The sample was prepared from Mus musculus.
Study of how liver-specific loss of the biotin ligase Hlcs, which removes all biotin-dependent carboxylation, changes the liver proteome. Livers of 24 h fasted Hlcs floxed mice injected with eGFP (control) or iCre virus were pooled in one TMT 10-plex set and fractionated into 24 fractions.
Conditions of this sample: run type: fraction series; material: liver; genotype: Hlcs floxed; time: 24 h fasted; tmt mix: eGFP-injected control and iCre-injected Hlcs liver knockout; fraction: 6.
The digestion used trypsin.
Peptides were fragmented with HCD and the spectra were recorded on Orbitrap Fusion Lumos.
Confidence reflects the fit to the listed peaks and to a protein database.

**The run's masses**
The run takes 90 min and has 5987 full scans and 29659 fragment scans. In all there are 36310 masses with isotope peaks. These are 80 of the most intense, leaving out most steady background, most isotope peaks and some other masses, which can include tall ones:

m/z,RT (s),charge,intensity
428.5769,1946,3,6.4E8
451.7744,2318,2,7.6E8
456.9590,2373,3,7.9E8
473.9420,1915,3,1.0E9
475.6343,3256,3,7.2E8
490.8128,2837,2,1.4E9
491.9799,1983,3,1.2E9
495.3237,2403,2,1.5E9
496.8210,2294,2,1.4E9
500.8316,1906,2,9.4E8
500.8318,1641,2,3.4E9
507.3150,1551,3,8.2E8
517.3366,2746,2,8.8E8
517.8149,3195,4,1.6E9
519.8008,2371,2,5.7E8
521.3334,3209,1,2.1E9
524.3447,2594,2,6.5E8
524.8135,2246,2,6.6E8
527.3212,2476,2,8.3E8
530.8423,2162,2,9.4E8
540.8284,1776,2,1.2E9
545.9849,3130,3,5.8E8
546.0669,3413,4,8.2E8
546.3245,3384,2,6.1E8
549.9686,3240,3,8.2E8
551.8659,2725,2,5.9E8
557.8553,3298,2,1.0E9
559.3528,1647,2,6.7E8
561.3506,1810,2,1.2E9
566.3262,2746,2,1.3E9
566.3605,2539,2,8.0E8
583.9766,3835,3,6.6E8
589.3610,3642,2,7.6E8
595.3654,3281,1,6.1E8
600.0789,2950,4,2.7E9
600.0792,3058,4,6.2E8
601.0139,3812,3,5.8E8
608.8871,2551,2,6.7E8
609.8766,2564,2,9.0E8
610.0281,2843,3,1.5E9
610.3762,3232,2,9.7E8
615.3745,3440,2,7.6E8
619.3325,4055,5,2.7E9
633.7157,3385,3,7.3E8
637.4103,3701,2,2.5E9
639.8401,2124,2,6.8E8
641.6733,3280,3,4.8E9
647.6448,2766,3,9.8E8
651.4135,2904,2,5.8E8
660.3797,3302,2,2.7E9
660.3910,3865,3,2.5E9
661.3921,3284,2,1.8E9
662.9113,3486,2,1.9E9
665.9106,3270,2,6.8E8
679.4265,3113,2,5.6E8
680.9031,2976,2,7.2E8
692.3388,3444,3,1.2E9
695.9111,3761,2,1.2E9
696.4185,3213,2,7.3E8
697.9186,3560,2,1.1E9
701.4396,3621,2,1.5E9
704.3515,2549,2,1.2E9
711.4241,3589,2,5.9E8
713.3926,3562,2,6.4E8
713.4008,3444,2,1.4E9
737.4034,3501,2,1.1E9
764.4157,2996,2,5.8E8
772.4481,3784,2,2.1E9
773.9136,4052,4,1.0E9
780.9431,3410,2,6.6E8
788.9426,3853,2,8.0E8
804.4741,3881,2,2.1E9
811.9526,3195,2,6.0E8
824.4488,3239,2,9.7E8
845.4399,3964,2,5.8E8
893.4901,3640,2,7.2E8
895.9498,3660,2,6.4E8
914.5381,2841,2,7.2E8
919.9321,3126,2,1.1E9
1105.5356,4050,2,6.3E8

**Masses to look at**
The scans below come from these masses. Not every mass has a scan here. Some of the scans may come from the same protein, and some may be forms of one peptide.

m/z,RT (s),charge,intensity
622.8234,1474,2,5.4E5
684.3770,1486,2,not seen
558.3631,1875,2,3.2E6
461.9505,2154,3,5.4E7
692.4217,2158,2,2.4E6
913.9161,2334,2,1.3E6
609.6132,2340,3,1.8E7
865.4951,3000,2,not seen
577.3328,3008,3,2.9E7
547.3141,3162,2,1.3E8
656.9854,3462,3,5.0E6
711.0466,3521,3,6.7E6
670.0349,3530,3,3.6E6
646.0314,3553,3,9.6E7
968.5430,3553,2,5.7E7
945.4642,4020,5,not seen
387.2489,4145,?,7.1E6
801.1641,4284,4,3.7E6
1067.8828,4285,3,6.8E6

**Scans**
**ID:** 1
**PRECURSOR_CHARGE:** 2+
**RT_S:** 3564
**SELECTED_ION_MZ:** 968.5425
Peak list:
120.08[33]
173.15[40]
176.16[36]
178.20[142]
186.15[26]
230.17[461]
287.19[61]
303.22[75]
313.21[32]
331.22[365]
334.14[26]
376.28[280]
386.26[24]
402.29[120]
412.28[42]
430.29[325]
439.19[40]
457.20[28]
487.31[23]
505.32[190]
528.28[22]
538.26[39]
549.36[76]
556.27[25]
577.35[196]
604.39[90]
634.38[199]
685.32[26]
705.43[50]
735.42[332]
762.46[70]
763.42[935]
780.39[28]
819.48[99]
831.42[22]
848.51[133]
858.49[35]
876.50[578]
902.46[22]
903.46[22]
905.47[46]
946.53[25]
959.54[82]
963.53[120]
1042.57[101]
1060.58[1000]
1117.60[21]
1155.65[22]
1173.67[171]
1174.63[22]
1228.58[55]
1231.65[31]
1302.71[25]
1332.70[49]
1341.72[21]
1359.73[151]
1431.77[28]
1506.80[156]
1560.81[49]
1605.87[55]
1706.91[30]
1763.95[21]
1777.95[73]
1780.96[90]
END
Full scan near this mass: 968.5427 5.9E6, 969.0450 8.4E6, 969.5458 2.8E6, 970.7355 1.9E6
Possible sequences:
#1 [+229.1629]-TVFGELPSGGGTVEK[+229.1629], confident
Fragment ions:
y1: 376.28
y2: 505.32
y3: 604.39
y4: 705.43
y5: 762.46
y6: 819.48
y8: 963.53
y10: 1173.67
y11: 1302.71
y12: 1359.73
y13: 1506.80
y14: 1605.87
b1: 331.22
b2: 430.29
b3: 577.35
b4: 634.38
b5: 763.42
b6: 876.50
b8: 1060.58
b9: 1117.60
b10: 1174.63
b11: 1231.65
b12: 1332.70
b13: 1431.77
b14: 1560.81
y2-H2O: 487.31
y10-H2O: 1155.65
y12-H2O: 1341.72
b2-H2O: 412.28
b6-H2O: 858.49
b8-H2O: 1042.57
a1: 303.22
a2: 402.29
a3: 549.36
a5: 735.42
a6: 848.51
p-H2O²⁺: 959.54
internal-FGE: 334.14
internal-PSGGGT: 457.20
Imm-F: 120.08
tag ion: 230.17

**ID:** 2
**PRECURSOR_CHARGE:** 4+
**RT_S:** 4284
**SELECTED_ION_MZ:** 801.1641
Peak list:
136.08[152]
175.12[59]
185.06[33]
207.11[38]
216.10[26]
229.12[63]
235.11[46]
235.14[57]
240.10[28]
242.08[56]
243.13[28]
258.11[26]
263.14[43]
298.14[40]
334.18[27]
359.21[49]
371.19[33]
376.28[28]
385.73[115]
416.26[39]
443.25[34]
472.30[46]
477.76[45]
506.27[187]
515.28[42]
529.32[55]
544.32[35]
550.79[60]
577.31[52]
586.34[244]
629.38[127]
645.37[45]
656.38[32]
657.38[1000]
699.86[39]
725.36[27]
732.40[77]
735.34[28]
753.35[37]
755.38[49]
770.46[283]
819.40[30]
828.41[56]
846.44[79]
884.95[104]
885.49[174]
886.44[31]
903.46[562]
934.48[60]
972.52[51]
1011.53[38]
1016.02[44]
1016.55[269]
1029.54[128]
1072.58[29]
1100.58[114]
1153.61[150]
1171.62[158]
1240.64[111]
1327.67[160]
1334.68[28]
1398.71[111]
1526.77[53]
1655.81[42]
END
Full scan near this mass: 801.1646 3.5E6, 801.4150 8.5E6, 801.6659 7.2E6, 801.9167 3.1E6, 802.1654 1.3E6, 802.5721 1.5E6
Possible sequences:
#1 [+229.1629]-ELGGAIDSGAAYVLEQASSHIGNSTQAAVR, confident
Fragment ions:
y1: 175.12
y4: 416.26
y5: 544.32
y6: 645.37
y7: 732.40
y8: 846.44
y9: 903.46
y10: 1016.55
y11: 1153.61
y11²⁺: 577.31
y12: 1240.64
y13: 1327.67
y14: 1398.71
y14²⁺: 699.86
y15: 1526.77
y16: 1655.81
y16²⁺: 828.41
y17²⁺: 884.95
y18²⁺: 934.48
y19²⁺: 1016.02
b1: 359.21
b2: 472.30
b3: 529.32
b4: 586.34
b5: 657.38
b6: 770.46
b7: 885.49
b8: 972.52
b9: 1029.54
b10: 1100.58
b11: 1171.62
b12: 1334.68
y9-NH3: 886.44
y15-NH3²⁺: 755.38
y16-H2O²⁺: 819.40
b9-H2O: 1011.53
a5: 629.38
a10: 1072.58
internal-AY-CO: 207.11
internal-SGA: 216.10
internal-ID: 229.12
internal-AY: 235.11
internal-YV-CO: 235.14
internal-EQ-H2O: 240.10
internal-LE: 243.13
internal-EQ: 258.11
internal-YV: 263.14
internal-AYV: 334.18
internal-LEQ: 371.19
Imm-Y: 136.08

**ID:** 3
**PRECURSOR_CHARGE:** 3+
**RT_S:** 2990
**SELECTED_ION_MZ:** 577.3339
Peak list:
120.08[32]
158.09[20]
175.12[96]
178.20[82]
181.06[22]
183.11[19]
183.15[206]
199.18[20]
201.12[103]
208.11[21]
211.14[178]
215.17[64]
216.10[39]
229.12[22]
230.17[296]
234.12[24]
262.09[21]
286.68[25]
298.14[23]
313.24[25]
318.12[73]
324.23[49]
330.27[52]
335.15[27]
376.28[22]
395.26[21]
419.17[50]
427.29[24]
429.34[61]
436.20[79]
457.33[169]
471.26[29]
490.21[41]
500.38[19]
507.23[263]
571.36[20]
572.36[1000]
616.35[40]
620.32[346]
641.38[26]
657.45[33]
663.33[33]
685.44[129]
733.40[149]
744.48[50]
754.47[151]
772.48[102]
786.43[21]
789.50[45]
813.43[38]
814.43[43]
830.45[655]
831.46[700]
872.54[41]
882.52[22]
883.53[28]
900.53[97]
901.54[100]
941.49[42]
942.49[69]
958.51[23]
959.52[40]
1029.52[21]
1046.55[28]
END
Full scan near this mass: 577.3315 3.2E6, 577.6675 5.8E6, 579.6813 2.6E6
Possible sequences:
#1 K[+229.1629]VDLSQPLIATC[+57.0215]R, fairly confident
#2 [+229.1629]-KVDLSQPLIATC[+57.0215]R, doubtful
These differ only in where the modification sits.
Fragment ions under the best match:
y1: 175.12
y2: 335.15
y3: 436.20
y4: 507.23
y5: 620.32
y6: 733.40
y7: 830.45
y8: 958.51
b2: 457.33
b3: 572.36
b3²⁺: 286.68
b4: 685.44
b5: 772.48
b6: 900.53
y1-NH3: 158.09
y2-NH3: 318.12
y3-NH3: 419.17
y4-NH3: 490.21
y7-NH3: 813.43
y8-NH3: 941.49
b5-H2O: 754.47
b6-H2O: 882.52
a1: 330.27
a2: 429.34
a4: 657.45
a5: 744.48
a6: 872.54
internal-LS-H2O: 183.11
internal-PL-CO: 183.15
internal-LS: 201.12
internal-PL: 211.14
internal-SQ: 216.10
internal-DL: 229.12
internal-TC[+57.0215]: 262.09
internal-PLI: 324.23
internal-PLIA: 395.26
tag ion: 230.17
y7 iso1: 831.46
b6 iso1: 901.54

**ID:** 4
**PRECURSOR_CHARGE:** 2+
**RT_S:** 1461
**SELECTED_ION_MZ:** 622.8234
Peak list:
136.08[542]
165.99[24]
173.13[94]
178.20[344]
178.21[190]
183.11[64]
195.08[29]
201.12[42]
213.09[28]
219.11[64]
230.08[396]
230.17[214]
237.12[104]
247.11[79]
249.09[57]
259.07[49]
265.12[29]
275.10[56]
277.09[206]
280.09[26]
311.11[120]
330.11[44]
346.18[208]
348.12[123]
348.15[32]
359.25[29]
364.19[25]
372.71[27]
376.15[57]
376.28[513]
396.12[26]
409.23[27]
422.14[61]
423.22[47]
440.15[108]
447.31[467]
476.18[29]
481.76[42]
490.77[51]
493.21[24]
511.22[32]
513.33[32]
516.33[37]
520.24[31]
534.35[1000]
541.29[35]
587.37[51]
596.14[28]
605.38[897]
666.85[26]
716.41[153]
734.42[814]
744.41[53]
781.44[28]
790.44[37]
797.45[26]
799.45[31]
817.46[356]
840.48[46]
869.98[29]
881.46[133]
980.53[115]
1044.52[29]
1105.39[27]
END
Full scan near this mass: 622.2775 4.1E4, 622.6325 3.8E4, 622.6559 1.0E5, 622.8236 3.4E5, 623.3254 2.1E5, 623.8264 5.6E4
Possible sequences:
#1 VTYM[+15.9949]EASAK[+229.1629], confident
Fragment ions:
y1: 376.28
y2: 447.31
y3: 534.35
y4: 605.38
y5: 734.42
y6: 881.46
y7: 1044.52
b2: 201.12
b3: 364.19
b4: 511.22
y1-NH3: 359.25
y3-H2O: 516.33
y4-H2O: 587.37
y5-H2O: 716.41
y6-CH4SO: 817.46
y7-CH4SO: 980.53
b2-H2O: 183.11
b3-H2O: 346.18
b4-H2O: 493.21
a2: 173.13
internal-TY-CO: 237.12
internal-TY-H2O: 247.11
internal-M[+15.9949]E-CO: 249.09
internal-M[+15.9949]E-H2O: 259.07
internal-TY: 265.12
internal-M[+15.9949]E: 277.09
internal-YM[+15.9949]: 311.11
internal-M[+15.9949]EA-H2O: 330.11
internal-M[+15.9949]EA: 348.12
internal-YM[+15.9949]E-H2O: 422.14
internal-YM[+15.9949]E: 440.15
Imm-Y: 136.08
tag ion: 230.17

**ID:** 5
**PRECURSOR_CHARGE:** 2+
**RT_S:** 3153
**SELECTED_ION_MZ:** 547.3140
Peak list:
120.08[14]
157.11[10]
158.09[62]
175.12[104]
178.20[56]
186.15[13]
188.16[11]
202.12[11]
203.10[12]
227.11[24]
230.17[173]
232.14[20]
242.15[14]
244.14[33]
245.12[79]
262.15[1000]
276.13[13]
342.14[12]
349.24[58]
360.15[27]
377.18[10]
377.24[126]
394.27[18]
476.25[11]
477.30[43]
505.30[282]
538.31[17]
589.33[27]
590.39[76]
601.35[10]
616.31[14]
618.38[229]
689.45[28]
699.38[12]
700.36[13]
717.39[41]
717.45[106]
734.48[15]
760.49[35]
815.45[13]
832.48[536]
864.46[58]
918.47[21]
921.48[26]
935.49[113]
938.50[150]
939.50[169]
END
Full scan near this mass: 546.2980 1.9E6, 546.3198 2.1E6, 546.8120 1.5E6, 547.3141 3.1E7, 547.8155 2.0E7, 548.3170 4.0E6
Possible sequences:
#1 [+229.1629]-FQLVDSR, confident
Fragment ions:
y1: 175.12
y2: 262.15
y3: 377.18
y4: 476.25
y5: 589.33
y6: 717.39
b1: 377.24
b2: 505.30
b3: 618.38
b4: 717.45
b5: 832.48
y1-H2O: 157.11
y1-NH3: 158.09
y2-H2O: 244.14
y2-NH3: 245.12
y3-NH3: 360.15
y6-H2O: 699.38
y6-NH3: 700.36
b3-NH3: 601.35
b5-NH3: 815.45
a1: 349.24
a2: 477.30
a3: 590.39
a4: 689.45
p-H2O²⁺: 538.31
internal-QL: 242.15
Imm-F: 120.08
tag ion: 230.17

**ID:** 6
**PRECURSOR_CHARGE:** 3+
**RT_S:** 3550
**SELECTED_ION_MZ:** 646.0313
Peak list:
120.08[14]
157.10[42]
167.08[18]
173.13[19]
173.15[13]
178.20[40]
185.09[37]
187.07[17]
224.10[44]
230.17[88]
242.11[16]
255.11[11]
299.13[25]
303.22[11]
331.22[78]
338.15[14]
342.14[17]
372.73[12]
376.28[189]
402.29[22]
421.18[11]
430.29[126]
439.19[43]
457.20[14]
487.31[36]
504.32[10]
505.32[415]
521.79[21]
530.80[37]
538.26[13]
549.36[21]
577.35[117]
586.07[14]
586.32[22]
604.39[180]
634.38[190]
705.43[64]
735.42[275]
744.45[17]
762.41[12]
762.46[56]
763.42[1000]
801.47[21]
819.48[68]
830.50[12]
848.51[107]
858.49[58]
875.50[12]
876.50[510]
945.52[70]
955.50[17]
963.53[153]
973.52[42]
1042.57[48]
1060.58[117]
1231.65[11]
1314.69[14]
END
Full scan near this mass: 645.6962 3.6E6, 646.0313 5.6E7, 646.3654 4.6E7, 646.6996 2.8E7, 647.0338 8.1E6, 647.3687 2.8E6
Same neutral mass as scan 1, in a different charge state and at about the same time. Recurring here: scan 1's b11, y1, y2, y3, y4, y5, y6 and y8.
Possible sequences:
#1 [+229.1629]-TVFGELPSGGGTVEK[+229.1629], confident
Fragment ions:
y1: 376.28
y2: 505.32
y3: 604.39
y4: 705.43
y5: 762.46
y6: 819.48
y8: 963.53
y9²⁺: 530.80
b1: 331.22
b2: 430.29
b3: 577.35
b4: 634.38
b5: 763.42
b6: 876.50
b8: 1060.58
b11: 1231.65
y2-H2O: 487.31
y5-H2O: 744.45
y5-H2O²⁺: 372.73
y6-H2O: 801.47
y8-H2O: 945.52
y9-H2O²⁺: 521.79
b6-H2O: 858.49
b8-H2O: 1042.57
b12-H2O: 1314.69
a1: 303.22
a2: 402.29
a3: 549.36
a5: 735.42
a6: 848.51
internal-PS-CO: 157.10
internal-PS-H2O: 167.08
internal-PS: 185.09
internal-GE: 187.07
internal-PSG-H2O: 224.10
internal-PSG: 242.11
internal-PSGG: 299.13
internal-PSGGGT: 457.20
Imm-F: 120.08
tag ion: 230.17

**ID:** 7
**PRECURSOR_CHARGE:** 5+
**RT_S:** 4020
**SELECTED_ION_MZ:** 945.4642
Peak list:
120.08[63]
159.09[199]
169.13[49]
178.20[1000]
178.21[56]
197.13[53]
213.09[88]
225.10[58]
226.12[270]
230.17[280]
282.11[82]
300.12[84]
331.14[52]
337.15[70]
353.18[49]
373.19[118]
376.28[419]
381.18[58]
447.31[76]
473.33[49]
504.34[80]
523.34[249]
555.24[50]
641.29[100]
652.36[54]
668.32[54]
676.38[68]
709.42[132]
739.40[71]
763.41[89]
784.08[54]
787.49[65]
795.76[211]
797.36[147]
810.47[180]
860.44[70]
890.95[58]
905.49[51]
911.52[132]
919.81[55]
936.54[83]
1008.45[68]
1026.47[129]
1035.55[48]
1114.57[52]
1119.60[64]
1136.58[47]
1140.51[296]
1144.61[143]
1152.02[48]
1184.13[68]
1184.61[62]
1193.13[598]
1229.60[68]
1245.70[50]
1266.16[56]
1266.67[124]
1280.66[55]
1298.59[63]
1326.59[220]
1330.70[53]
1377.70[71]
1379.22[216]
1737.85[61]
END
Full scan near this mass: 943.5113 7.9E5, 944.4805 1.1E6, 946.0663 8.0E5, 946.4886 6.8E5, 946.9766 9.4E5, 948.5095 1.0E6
Possible sequences:
#1 HSGLC[+57.0215]LETQNWPDSVNQPQFPPALLRPGEEYNHTTWFK[+229.1629], fairly confident
Fragment ions:
y1: 376.28
y2: 523.34
y3: 709.42
y4: 810.47
y5: 911.52
y12: 1737.85
y17²⁺: 1144.61
y17³⁺: 763.41
y18²⁺: 1193.13
y18³⁺: 795.76
y19²⁺: 1266.67
y20²⁺: 1330.70
y21²⁺: 1379.22
y21³⁺: 919.81
b2: 225.10
b5: 555.24
b6: 668.32
b7: 797.36
b9: 1026.47
b10: 1140.51
b11: 1326.59
y18-H2O²⁺: 1184.13
y18-NH3²⁺: 1184.61
b9-H2O: 1008.45
a11: 1298.59
internal-PD: 213.09
internal-QP: 226.12
internal-PDS-H2O: 282.11
internal-PDS: 300.12
internal-GLC[+57.0215]: 331.14
internal-PQF: 373.19
internal-PDSVNQ: 641.29
Imm-F: 120.08
Imm-W: 159.09
tag ion: 230.17

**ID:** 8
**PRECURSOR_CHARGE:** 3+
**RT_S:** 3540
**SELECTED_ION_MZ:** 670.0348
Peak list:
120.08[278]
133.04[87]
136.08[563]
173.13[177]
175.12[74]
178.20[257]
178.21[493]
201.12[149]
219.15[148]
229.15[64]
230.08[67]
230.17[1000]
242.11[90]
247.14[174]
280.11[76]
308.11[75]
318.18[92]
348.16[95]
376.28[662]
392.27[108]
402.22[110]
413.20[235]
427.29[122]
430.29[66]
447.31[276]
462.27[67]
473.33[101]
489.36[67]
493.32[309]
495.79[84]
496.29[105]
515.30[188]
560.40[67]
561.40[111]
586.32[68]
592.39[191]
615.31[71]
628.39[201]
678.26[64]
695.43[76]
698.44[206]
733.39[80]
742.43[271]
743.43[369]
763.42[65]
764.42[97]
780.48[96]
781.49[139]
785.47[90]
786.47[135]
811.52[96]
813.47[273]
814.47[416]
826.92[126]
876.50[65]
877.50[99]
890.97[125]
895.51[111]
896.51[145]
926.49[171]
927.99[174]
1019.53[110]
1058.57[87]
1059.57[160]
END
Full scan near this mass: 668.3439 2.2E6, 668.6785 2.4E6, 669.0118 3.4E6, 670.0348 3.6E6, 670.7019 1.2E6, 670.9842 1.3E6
Possible sequences:
#1 [+229.1629]-GDLLNAHYDGYLAK[+229.1629], confident
Fragment ions:
y1: 376.28
y2: 447.31
y3: 560.40
y5: 780.48
y6: 895.51
y7: 1058.57
b2: 402.22
b3: 515.30
b4: 628.39
b5: 742.43
b6: 813.47
y2-NH3: 430.29
y6-H2O: 877.50
a6: 785.47
Imm-Y: 136.08
tag ion: 230.17

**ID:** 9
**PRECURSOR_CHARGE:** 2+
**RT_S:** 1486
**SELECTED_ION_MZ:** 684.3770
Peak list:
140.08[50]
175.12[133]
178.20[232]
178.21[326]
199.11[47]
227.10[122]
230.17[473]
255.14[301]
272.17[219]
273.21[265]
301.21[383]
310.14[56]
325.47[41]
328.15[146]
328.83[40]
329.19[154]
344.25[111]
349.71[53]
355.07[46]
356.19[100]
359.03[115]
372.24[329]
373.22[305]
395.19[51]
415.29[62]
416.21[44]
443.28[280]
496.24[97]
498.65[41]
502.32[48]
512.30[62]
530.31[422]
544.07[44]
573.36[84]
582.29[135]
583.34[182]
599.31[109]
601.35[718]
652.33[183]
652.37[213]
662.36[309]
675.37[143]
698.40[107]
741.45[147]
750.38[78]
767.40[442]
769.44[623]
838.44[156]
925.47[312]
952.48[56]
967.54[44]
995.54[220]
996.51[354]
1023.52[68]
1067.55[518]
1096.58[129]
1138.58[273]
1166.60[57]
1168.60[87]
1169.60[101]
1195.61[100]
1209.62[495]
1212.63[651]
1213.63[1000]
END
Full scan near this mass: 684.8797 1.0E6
Possible sequences:
#1 [+229.1629]-AAASAPAPETPR, confident
Fragment ions:
y1: 175.12
y2: 272.17
y3: 373.22
y5: 599.31
y7: 767.40
y8: 838.44
y9: 925.47
y10: 996.51
y11: 1067.55
b1: 301.21
b2: 372.24
b3: 443.28
b4: 530.31
b5: 601.35
b6: 698.40
b7: 769.44
b9: 995.54
b10: 1096.58
y2-NH3: 255.14
y3-NH3: 356.19
y5-NH3: 582.29
y7-NH3: 750.38
b4-H2O: 512.30
b5-H2O: 583.34
a1: 273.21
a2: 344.25
a3: 415.29
a4: 502.32
a5: 573.36
a7: 741.45
a9: 967.54
p-H2O²⁺: 675.37
internal-TP: 199.11
internal-PE: 227.10
internal-PET-H2O: 310.14
internal-PET: 328.15
internal-PAPE: 395.19
internal-PAPET: 496.24
tag ion: 230.17

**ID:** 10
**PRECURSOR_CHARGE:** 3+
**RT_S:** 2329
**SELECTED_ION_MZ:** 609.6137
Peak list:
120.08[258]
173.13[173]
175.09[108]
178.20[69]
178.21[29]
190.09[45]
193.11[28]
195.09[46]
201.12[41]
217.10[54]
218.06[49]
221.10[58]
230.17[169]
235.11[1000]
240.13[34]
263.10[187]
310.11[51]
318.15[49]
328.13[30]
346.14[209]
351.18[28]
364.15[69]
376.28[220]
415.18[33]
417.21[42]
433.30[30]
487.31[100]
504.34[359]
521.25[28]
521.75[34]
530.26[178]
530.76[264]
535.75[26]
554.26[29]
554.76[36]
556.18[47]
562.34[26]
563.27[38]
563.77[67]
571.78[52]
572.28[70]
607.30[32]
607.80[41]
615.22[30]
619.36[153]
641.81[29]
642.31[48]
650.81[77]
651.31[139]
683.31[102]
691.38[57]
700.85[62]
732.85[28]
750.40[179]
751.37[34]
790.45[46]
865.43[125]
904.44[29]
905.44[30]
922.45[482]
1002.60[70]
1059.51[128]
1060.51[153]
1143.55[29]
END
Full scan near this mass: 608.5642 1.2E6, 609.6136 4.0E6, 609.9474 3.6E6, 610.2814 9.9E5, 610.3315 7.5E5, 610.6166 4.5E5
Possible sequences:
#1 DFTVSAM[+15.9949]HGDMDQK[+229.1629], confident
Fragment ions:
y1: 376.28
y2: 504.34
y3: 619.36
y4: 750.40
y5: 865.43
y6: 922.45
y7: 1059.51
y7²⁺: 530.26
b2: 263.10
b3: 364.15
y2-NH3: 487.31
y6-H2O: 904.44
y7-H2O²⁺: 521.25
b3-H2O: 346.14
a2: 235.11
internal-TV-CO: 173.13
internal-HG: 195.09
internal-TV: 201.12
internal-HGD: 310.11
Imm-F: 120.08
tag ion: 230.17
y7-H2O²⁺ iso1: 521.75
y6-H2O iso1: 905.44
y7 iso1: 1060.51

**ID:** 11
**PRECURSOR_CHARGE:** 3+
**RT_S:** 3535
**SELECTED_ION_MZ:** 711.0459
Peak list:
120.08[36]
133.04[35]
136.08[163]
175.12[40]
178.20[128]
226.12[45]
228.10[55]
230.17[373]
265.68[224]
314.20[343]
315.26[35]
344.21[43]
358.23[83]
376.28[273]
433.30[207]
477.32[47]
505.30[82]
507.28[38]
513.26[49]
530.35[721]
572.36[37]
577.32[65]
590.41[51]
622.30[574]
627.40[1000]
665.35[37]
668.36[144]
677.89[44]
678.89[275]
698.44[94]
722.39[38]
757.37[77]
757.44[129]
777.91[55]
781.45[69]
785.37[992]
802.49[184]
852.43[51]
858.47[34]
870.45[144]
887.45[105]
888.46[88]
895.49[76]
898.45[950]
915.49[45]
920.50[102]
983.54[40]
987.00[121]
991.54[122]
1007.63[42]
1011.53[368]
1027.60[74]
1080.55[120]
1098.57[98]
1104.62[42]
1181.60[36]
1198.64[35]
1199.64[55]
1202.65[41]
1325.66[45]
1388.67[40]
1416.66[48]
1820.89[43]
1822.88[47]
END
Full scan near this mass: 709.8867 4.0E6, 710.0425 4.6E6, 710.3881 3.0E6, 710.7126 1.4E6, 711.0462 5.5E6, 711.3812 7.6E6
Possible sequences:
#1 [+229.1629]-QFYINVEREEW[+31.9898]K[+229.1629], tentative
Fragment ions:
y1: 376.28
y4: 852.43
y11²⁺: 887.45
b1: 358.23
b2: 505.30
b3: 668.36
b4: 781.45
b5: 895.49
y2-NH3: 577.32
Imm-F: 120.08
Imm-Y: 136.08
tag ion: 230.17

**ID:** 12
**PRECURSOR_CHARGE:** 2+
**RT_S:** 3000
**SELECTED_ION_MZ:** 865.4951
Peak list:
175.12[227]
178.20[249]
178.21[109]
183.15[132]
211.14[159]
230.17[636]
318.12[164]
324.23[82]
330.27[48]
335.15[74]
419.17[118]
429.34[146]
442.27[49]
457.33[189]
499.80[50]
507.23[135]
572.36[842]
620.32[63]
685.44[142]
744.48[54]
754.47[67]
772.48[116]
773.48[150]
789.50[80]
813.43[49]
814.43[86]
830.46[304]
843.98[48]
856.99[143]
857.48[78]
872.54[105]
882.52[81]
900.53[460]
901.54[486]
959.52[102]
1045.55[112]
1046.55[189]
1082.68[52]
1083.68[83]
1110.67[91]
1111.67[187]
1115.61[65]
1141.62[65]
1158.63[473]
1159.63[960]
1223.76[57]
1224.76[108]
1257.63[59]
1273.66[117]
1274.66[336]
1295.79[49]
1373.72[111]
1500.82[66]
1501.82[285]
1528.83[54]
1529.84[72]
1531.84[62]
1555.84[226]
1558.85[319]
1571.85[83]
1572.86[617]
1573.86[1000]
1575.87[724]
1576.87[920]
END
The same neutral mass as scan 3, in a different charge state and at about the same time. Recurring here: that scan's b4, b5, b6, y1, y2, y4, y5 and y7.
Possible sequences:
#1 K[+229.1629]VDLSQPLIATC[+57.0215]R, leaning
#2 [+229.1629]-KVDLSQPLIATC[+57.0215]R, doubtful
These differ only in where the modification sits.
Fragment ions under the best match:
y1: 175.12
y2: 335.15
y4: 507.23
y5: 620.32
y7: 830.46
y9: 1045.55
y10: 1158.63
y11: 1273.66
b2: 457.33
b3: 572.36
b4: 685.44
b5: 772.48
b6: 900.53
b8: 1110.67
b9: 1223.76
y2-NH3: 318.12
y3-NH3: 419.17
y7-NH3: 813.43
b5-H2O: 754.47
b6-H2O: 882.52
a1: 330.27
a2: 429.34
a5: 744.48
a6: 872.54
a8: 1082.68
internal-PLI: 324.23
tag ion: 230.17
b6 iso1: 901.54

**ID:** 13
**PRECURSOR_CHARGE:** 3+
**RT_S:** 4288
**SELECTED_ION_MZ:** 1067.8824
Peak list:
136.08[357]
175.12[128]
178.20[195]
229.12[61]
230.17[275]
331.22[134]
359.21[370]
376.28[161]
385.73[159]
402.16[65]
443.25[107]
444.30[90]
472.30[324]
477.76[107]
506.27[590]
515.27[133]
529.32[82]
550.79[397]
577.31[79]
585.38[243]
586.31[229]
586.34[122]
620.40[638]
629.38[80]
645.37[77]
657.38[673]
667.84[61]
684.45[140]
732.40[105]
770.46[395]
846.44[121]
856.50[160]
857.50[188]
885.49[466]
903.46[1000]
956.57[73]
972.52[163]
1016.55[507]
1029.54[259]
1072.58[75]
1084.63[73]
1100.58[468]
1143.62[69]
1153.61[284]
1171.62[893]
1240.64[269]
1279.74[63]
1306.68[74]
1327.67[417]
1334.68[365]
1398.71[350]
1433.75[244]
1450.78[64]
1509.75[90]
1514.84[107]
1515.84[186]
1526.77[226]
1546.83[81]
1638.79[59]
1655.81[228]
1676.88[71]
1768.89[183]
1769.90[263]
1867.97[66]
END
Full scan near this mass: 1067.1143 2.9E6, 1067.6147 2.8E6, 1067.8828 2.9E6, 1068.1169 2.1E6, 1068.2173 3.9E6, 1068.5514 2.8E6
The same neutral mass as scan 2, at another charge and at about the same time. Recurring here: scan 2's y10, y11, y11²⁺, y12, y13, y14, y15 and y16.
Possible sequences:
#1 [+229.1629]-ELGGAIDSGAAYVLEQASSHIGNSTQAAVR, confident
Fragment ions:
y1: 175.12
y6: 645.37
y7: 732.40
y8: 846.44
y9: 903.46
y10: 1016.55
y11: 1153.61
y11²⁺: 577.31
y12: 1240.64
y13: 1327.67
y14: 1398.71
y15: 1526.77
y16: 1655.81
y17: 1768.89
y18: 1867.97
b1: 359.21
b2: 472.30
b3: 529.32
b4: 586.34
b5: 657.38
b6: 770.46
b7: 885.49
b8: 972.52
b9: 1029.54
b10: 1100.58
b11: 1171.62
b12: 1334.68
b13: 1433.75
b14: 1546.83
y15-NH3: 1509.75
y16-NH3: 1638.79
a1: 331.22
a2: 444.30
a5: 629.38
a10: 1072.58
a11: 1143.62
a12: 1306.68
internal-ID: 229.12
Imm-Y: 136.08
tag ion: 230.17
y17 iso1: 1769.90
Apparently also in the isolation window: [+229.1629]-EILVGDVGATITDPFK[+229.1629], charge 2, m/z 1067.11; its peaks: y1 376.28, b3 585.38, y3 620.40, b4 684.45, b6 856.50

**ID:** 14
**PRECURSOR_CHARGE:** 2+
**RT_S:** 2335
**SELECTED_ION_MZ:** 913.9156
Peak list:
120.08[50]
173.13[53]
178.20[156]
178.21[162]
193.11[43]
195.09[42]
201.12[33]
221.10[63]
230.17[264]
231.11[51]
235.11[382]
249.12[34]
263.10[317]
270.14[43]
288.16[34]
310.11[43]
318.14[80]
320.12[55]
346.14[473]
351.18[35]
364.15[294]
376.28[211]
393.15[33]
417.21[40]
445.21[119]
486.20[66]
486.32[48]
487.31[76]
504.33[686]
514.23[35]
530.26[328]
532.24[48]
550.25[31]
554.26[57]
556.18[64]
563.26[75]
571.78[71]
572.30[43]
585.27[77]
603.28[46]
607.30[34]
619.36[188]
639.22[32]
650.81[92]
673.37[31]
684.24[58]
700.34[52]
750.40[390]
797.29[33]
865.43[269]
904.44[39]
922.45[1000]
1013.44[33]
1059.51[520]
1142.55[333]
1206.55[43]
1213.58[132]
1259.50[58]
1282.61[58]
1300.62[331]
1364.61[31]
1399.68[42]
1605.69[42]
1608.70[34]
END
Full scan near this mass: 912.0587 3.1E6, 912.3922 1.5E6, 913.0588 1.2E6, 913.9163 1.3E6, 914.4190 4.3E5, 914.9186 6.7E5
The same neutral mass as scan 10, in a different charge state and at about the same time. Recurring here: scan 10's y1, y2, y3, y4, y5, y6, y7 and y7²⁺.
Possible sequences:
#1 DFTVSAM[+15.9949]HGDMDQK[+229.1629], confident
Fragment ions:
y1: 376.28
y2: 504.33
y3: 619.36
y4: 750.40
y5: 865.43
y6: 922.45
y7: 1059.51
y7²⁺: 530.26
y8: 1206.55
y10: 1364.61
b2: 263.10
b3: 364.15
b5: 550.25
y2-H2O: 486.32
y2-NH3: 487.31
y6-H2O: 904.44
y8-CH4SO: 1142.55
y9-CH4SO: 1213.58
y10-CH4SO: 1300.62
y11-CH4SO: 1399.68
b3-H2O: 346.14
b4-H2O: 445.21
b5-H2O: 532.24
b6-H2O: 603.28
b10-CH4SO: 1013.44
b12-CH4SO: 1259.50
a2: 235.11
internal-TV-CO: 173.13
internal-HG: 195.09
internal-TV: 201.12
internal-FT-H2O: 231.11
internal-FT: 249.12
internal-TVS-H2O: 270.14
internal-TVS: 288.16
internal-HGD: 310.11
Imm-F: 120.08
tag ion: 230.17

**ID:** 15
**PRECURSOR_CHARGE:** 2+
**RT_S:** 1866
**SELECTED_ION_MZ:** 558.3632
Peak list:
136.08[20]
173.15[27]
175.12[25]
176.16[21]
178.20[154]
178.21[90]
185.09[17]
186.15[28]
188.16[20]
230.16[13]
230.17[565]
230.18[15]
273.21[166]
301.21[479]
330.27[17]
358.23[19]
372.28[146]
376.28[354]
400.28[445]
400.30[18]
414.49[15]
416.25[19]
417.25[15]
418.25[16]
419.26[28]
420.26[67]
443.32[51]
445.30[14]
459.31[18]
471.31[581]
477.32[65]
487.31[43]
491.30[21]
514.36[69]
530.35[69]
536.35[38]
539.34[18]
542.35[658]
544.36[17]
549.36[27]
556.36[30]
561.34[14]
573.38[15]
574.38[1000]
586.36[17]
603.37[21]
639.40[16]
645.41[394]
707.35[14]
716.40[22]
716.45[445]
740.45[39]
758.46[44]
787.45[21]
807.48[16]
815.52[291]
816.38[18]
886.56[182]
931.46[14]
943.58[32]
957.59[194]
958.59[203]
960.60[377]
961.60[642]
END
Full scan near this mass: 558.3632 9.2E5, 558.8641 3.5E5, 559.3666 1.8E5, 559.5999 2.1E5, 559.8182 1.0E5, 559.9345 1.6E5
Possible sequences:
#1 [+229.1629]-AVAAPTK[+229.1629], confident
Fragment ions:
y1: 376.28
y2: 477.32
y3: 574.38
y4: 645.41
y5: 716.45
y6: 815.52
b1: 301.21
b2: 400.28
b3: 471.31
b4: 542.35
b5: 639.40
b6: 740.45
y2-H2O: 459.31
y3-H2O: 556.36
a1: 273.21
a2: 372.28
a3: 443.32
a4: 514.36
p-H2O²⁺: 549.36
tag ion: 230.17

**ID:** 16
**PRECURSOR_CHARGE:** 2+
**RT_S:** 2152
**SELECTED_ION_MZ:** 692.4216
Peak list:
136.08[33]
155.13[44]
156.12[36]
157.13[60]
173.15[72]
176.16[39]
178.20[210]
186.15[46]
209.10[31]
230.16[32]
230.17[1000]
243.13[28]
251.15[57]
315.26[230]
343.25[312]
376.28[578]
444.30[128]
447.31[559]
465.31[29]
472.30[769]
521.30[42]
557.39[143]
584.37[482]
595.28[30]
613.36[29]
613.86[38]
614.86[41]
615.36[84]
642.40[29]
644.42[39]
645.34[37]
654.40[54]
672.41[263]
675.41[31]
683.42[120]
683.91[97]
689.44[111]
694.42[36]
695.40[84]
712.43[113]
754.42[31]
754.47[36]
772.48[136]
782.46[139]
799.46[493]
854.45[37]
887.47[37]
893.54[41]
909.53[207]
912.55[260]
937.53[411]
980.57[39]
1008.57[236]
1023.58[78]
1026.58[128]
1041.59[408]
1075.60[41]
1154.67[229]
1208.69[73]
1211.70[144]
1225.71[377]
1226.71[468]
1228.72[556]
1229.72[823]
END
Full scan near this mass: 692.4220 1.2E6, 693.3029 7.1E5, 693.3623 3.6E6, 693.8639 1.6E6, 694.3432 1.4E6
Possible sequences:
#1 [+229.1629]-IEISQHAK[+229.1629], confident
Fragment ions:
y1: 376.28
y2: 447.31
y3: 584.37
y4: 712.43
y5: 799.46
y6: 912.55
y7: 1041.59
y7²⁺: 521.30
b1: 343.25
b2: 472.30
b4: 672.41
b6: 937.53
b7: 1008.57
y4-H2O: 694.42
y4-NH3: 695.40
y7-H2O: 1023.58
b4-H2O: 654.40
b5-H2O: 782.46
a1: 315.26
a2: 444.30
a3: 557.39
a4: 644.42
a6: 909.53
a7: 980.57
p-H2O²⁺: 683.42
p-NH3²⁺: 683.91
internal-HA: 209.10
internal-EI: 243.13
tag ion: 230.17

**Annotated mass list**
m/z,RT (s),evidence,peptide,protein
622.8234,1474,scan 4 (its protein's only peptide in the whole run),VTYM[+15.9949]EASAK[+229.1629],Rras2 (rests on one peptide)
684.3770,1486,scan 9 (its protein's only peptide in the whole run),[+229.1629]-AAASAPAPETPR,Scarf2 (rests on one peptide)
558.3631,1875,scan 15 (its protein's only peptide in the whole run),[+229.1629]-AVAAPTK[+229.1629],Tcof1 (rests on one peptide)
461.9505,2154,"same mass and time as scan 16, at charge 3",[+229.1629]-IEISQHAK[+229.1629],Rpl37a
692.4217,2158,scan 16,[+229.1629]-IEISQHAK[+229.1629],Rpl37a
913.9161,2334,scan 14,DFTVSAM[+15.9949]HGDMDQK[+229.1629],Eif4a1
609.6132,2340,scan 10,DFTVSAM[+15.9949]HGDMDQK[+229.1629],Eif4a1
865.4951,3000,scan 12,K[+229.1629]VDLSQPLIATC[+57.0215]R (site uncertain),Tst
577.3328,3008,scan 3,K[+229.1629]VDLSQPLIATC[+57.0215]R (site uncertain),Tst
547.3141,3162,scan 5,[+229.1629]-FQLVDSR,Tst
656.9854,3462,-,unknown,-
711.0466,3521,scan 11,[+229.1629]-QFYINVEREEW[+31.9898]K[+229.1629] (only a guess),"Eif4a1 (or a close relative), if the peptide is right"
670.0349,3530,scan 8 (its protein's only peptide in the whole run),[+229.1629]-GDLLNAHYDGYLAK[+229.1629],Fkbp7 (rests on one peptide)
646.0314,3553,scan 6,[+229.1629]-TVFGELPSGGGTVEK[+229.1629],Galm
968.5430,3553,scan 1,[+229.1629]-TVFGELPSGGGTVEK[+229.1629],Galm
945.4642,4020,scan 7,HSGLC[+57.0215]LETQNWPDSVNQPQFPPALLRPGEEYNHTTWFK[+229.1629],Galm
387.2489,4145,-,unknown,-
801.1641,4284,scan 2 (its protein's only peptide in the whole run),[+229.1629]-ELGGAIDSGAAYVLEQASSHIGNSTQAAVR,Atl3 (rests on one peptide)
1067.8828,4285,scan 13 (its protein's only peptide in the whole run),[+229.1629]-ELGGAIDSGAAYVLEQASSHIGNSTQAAVR,Atl3 (rests on one peptide)

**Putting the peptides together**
- Scans 1, 6 and 7: 2 peptides of Galactose mutarotase (Galm, Q8K157). These scans cover residues 7-21 and 301-338 of its 342 residues.
- Scans 3, 5 and 12: 2 peptides of Thiosulfate sulfurtransferase (Tst, P52196). These scans cover residues 177-183 and 237-249 of its 297 residues.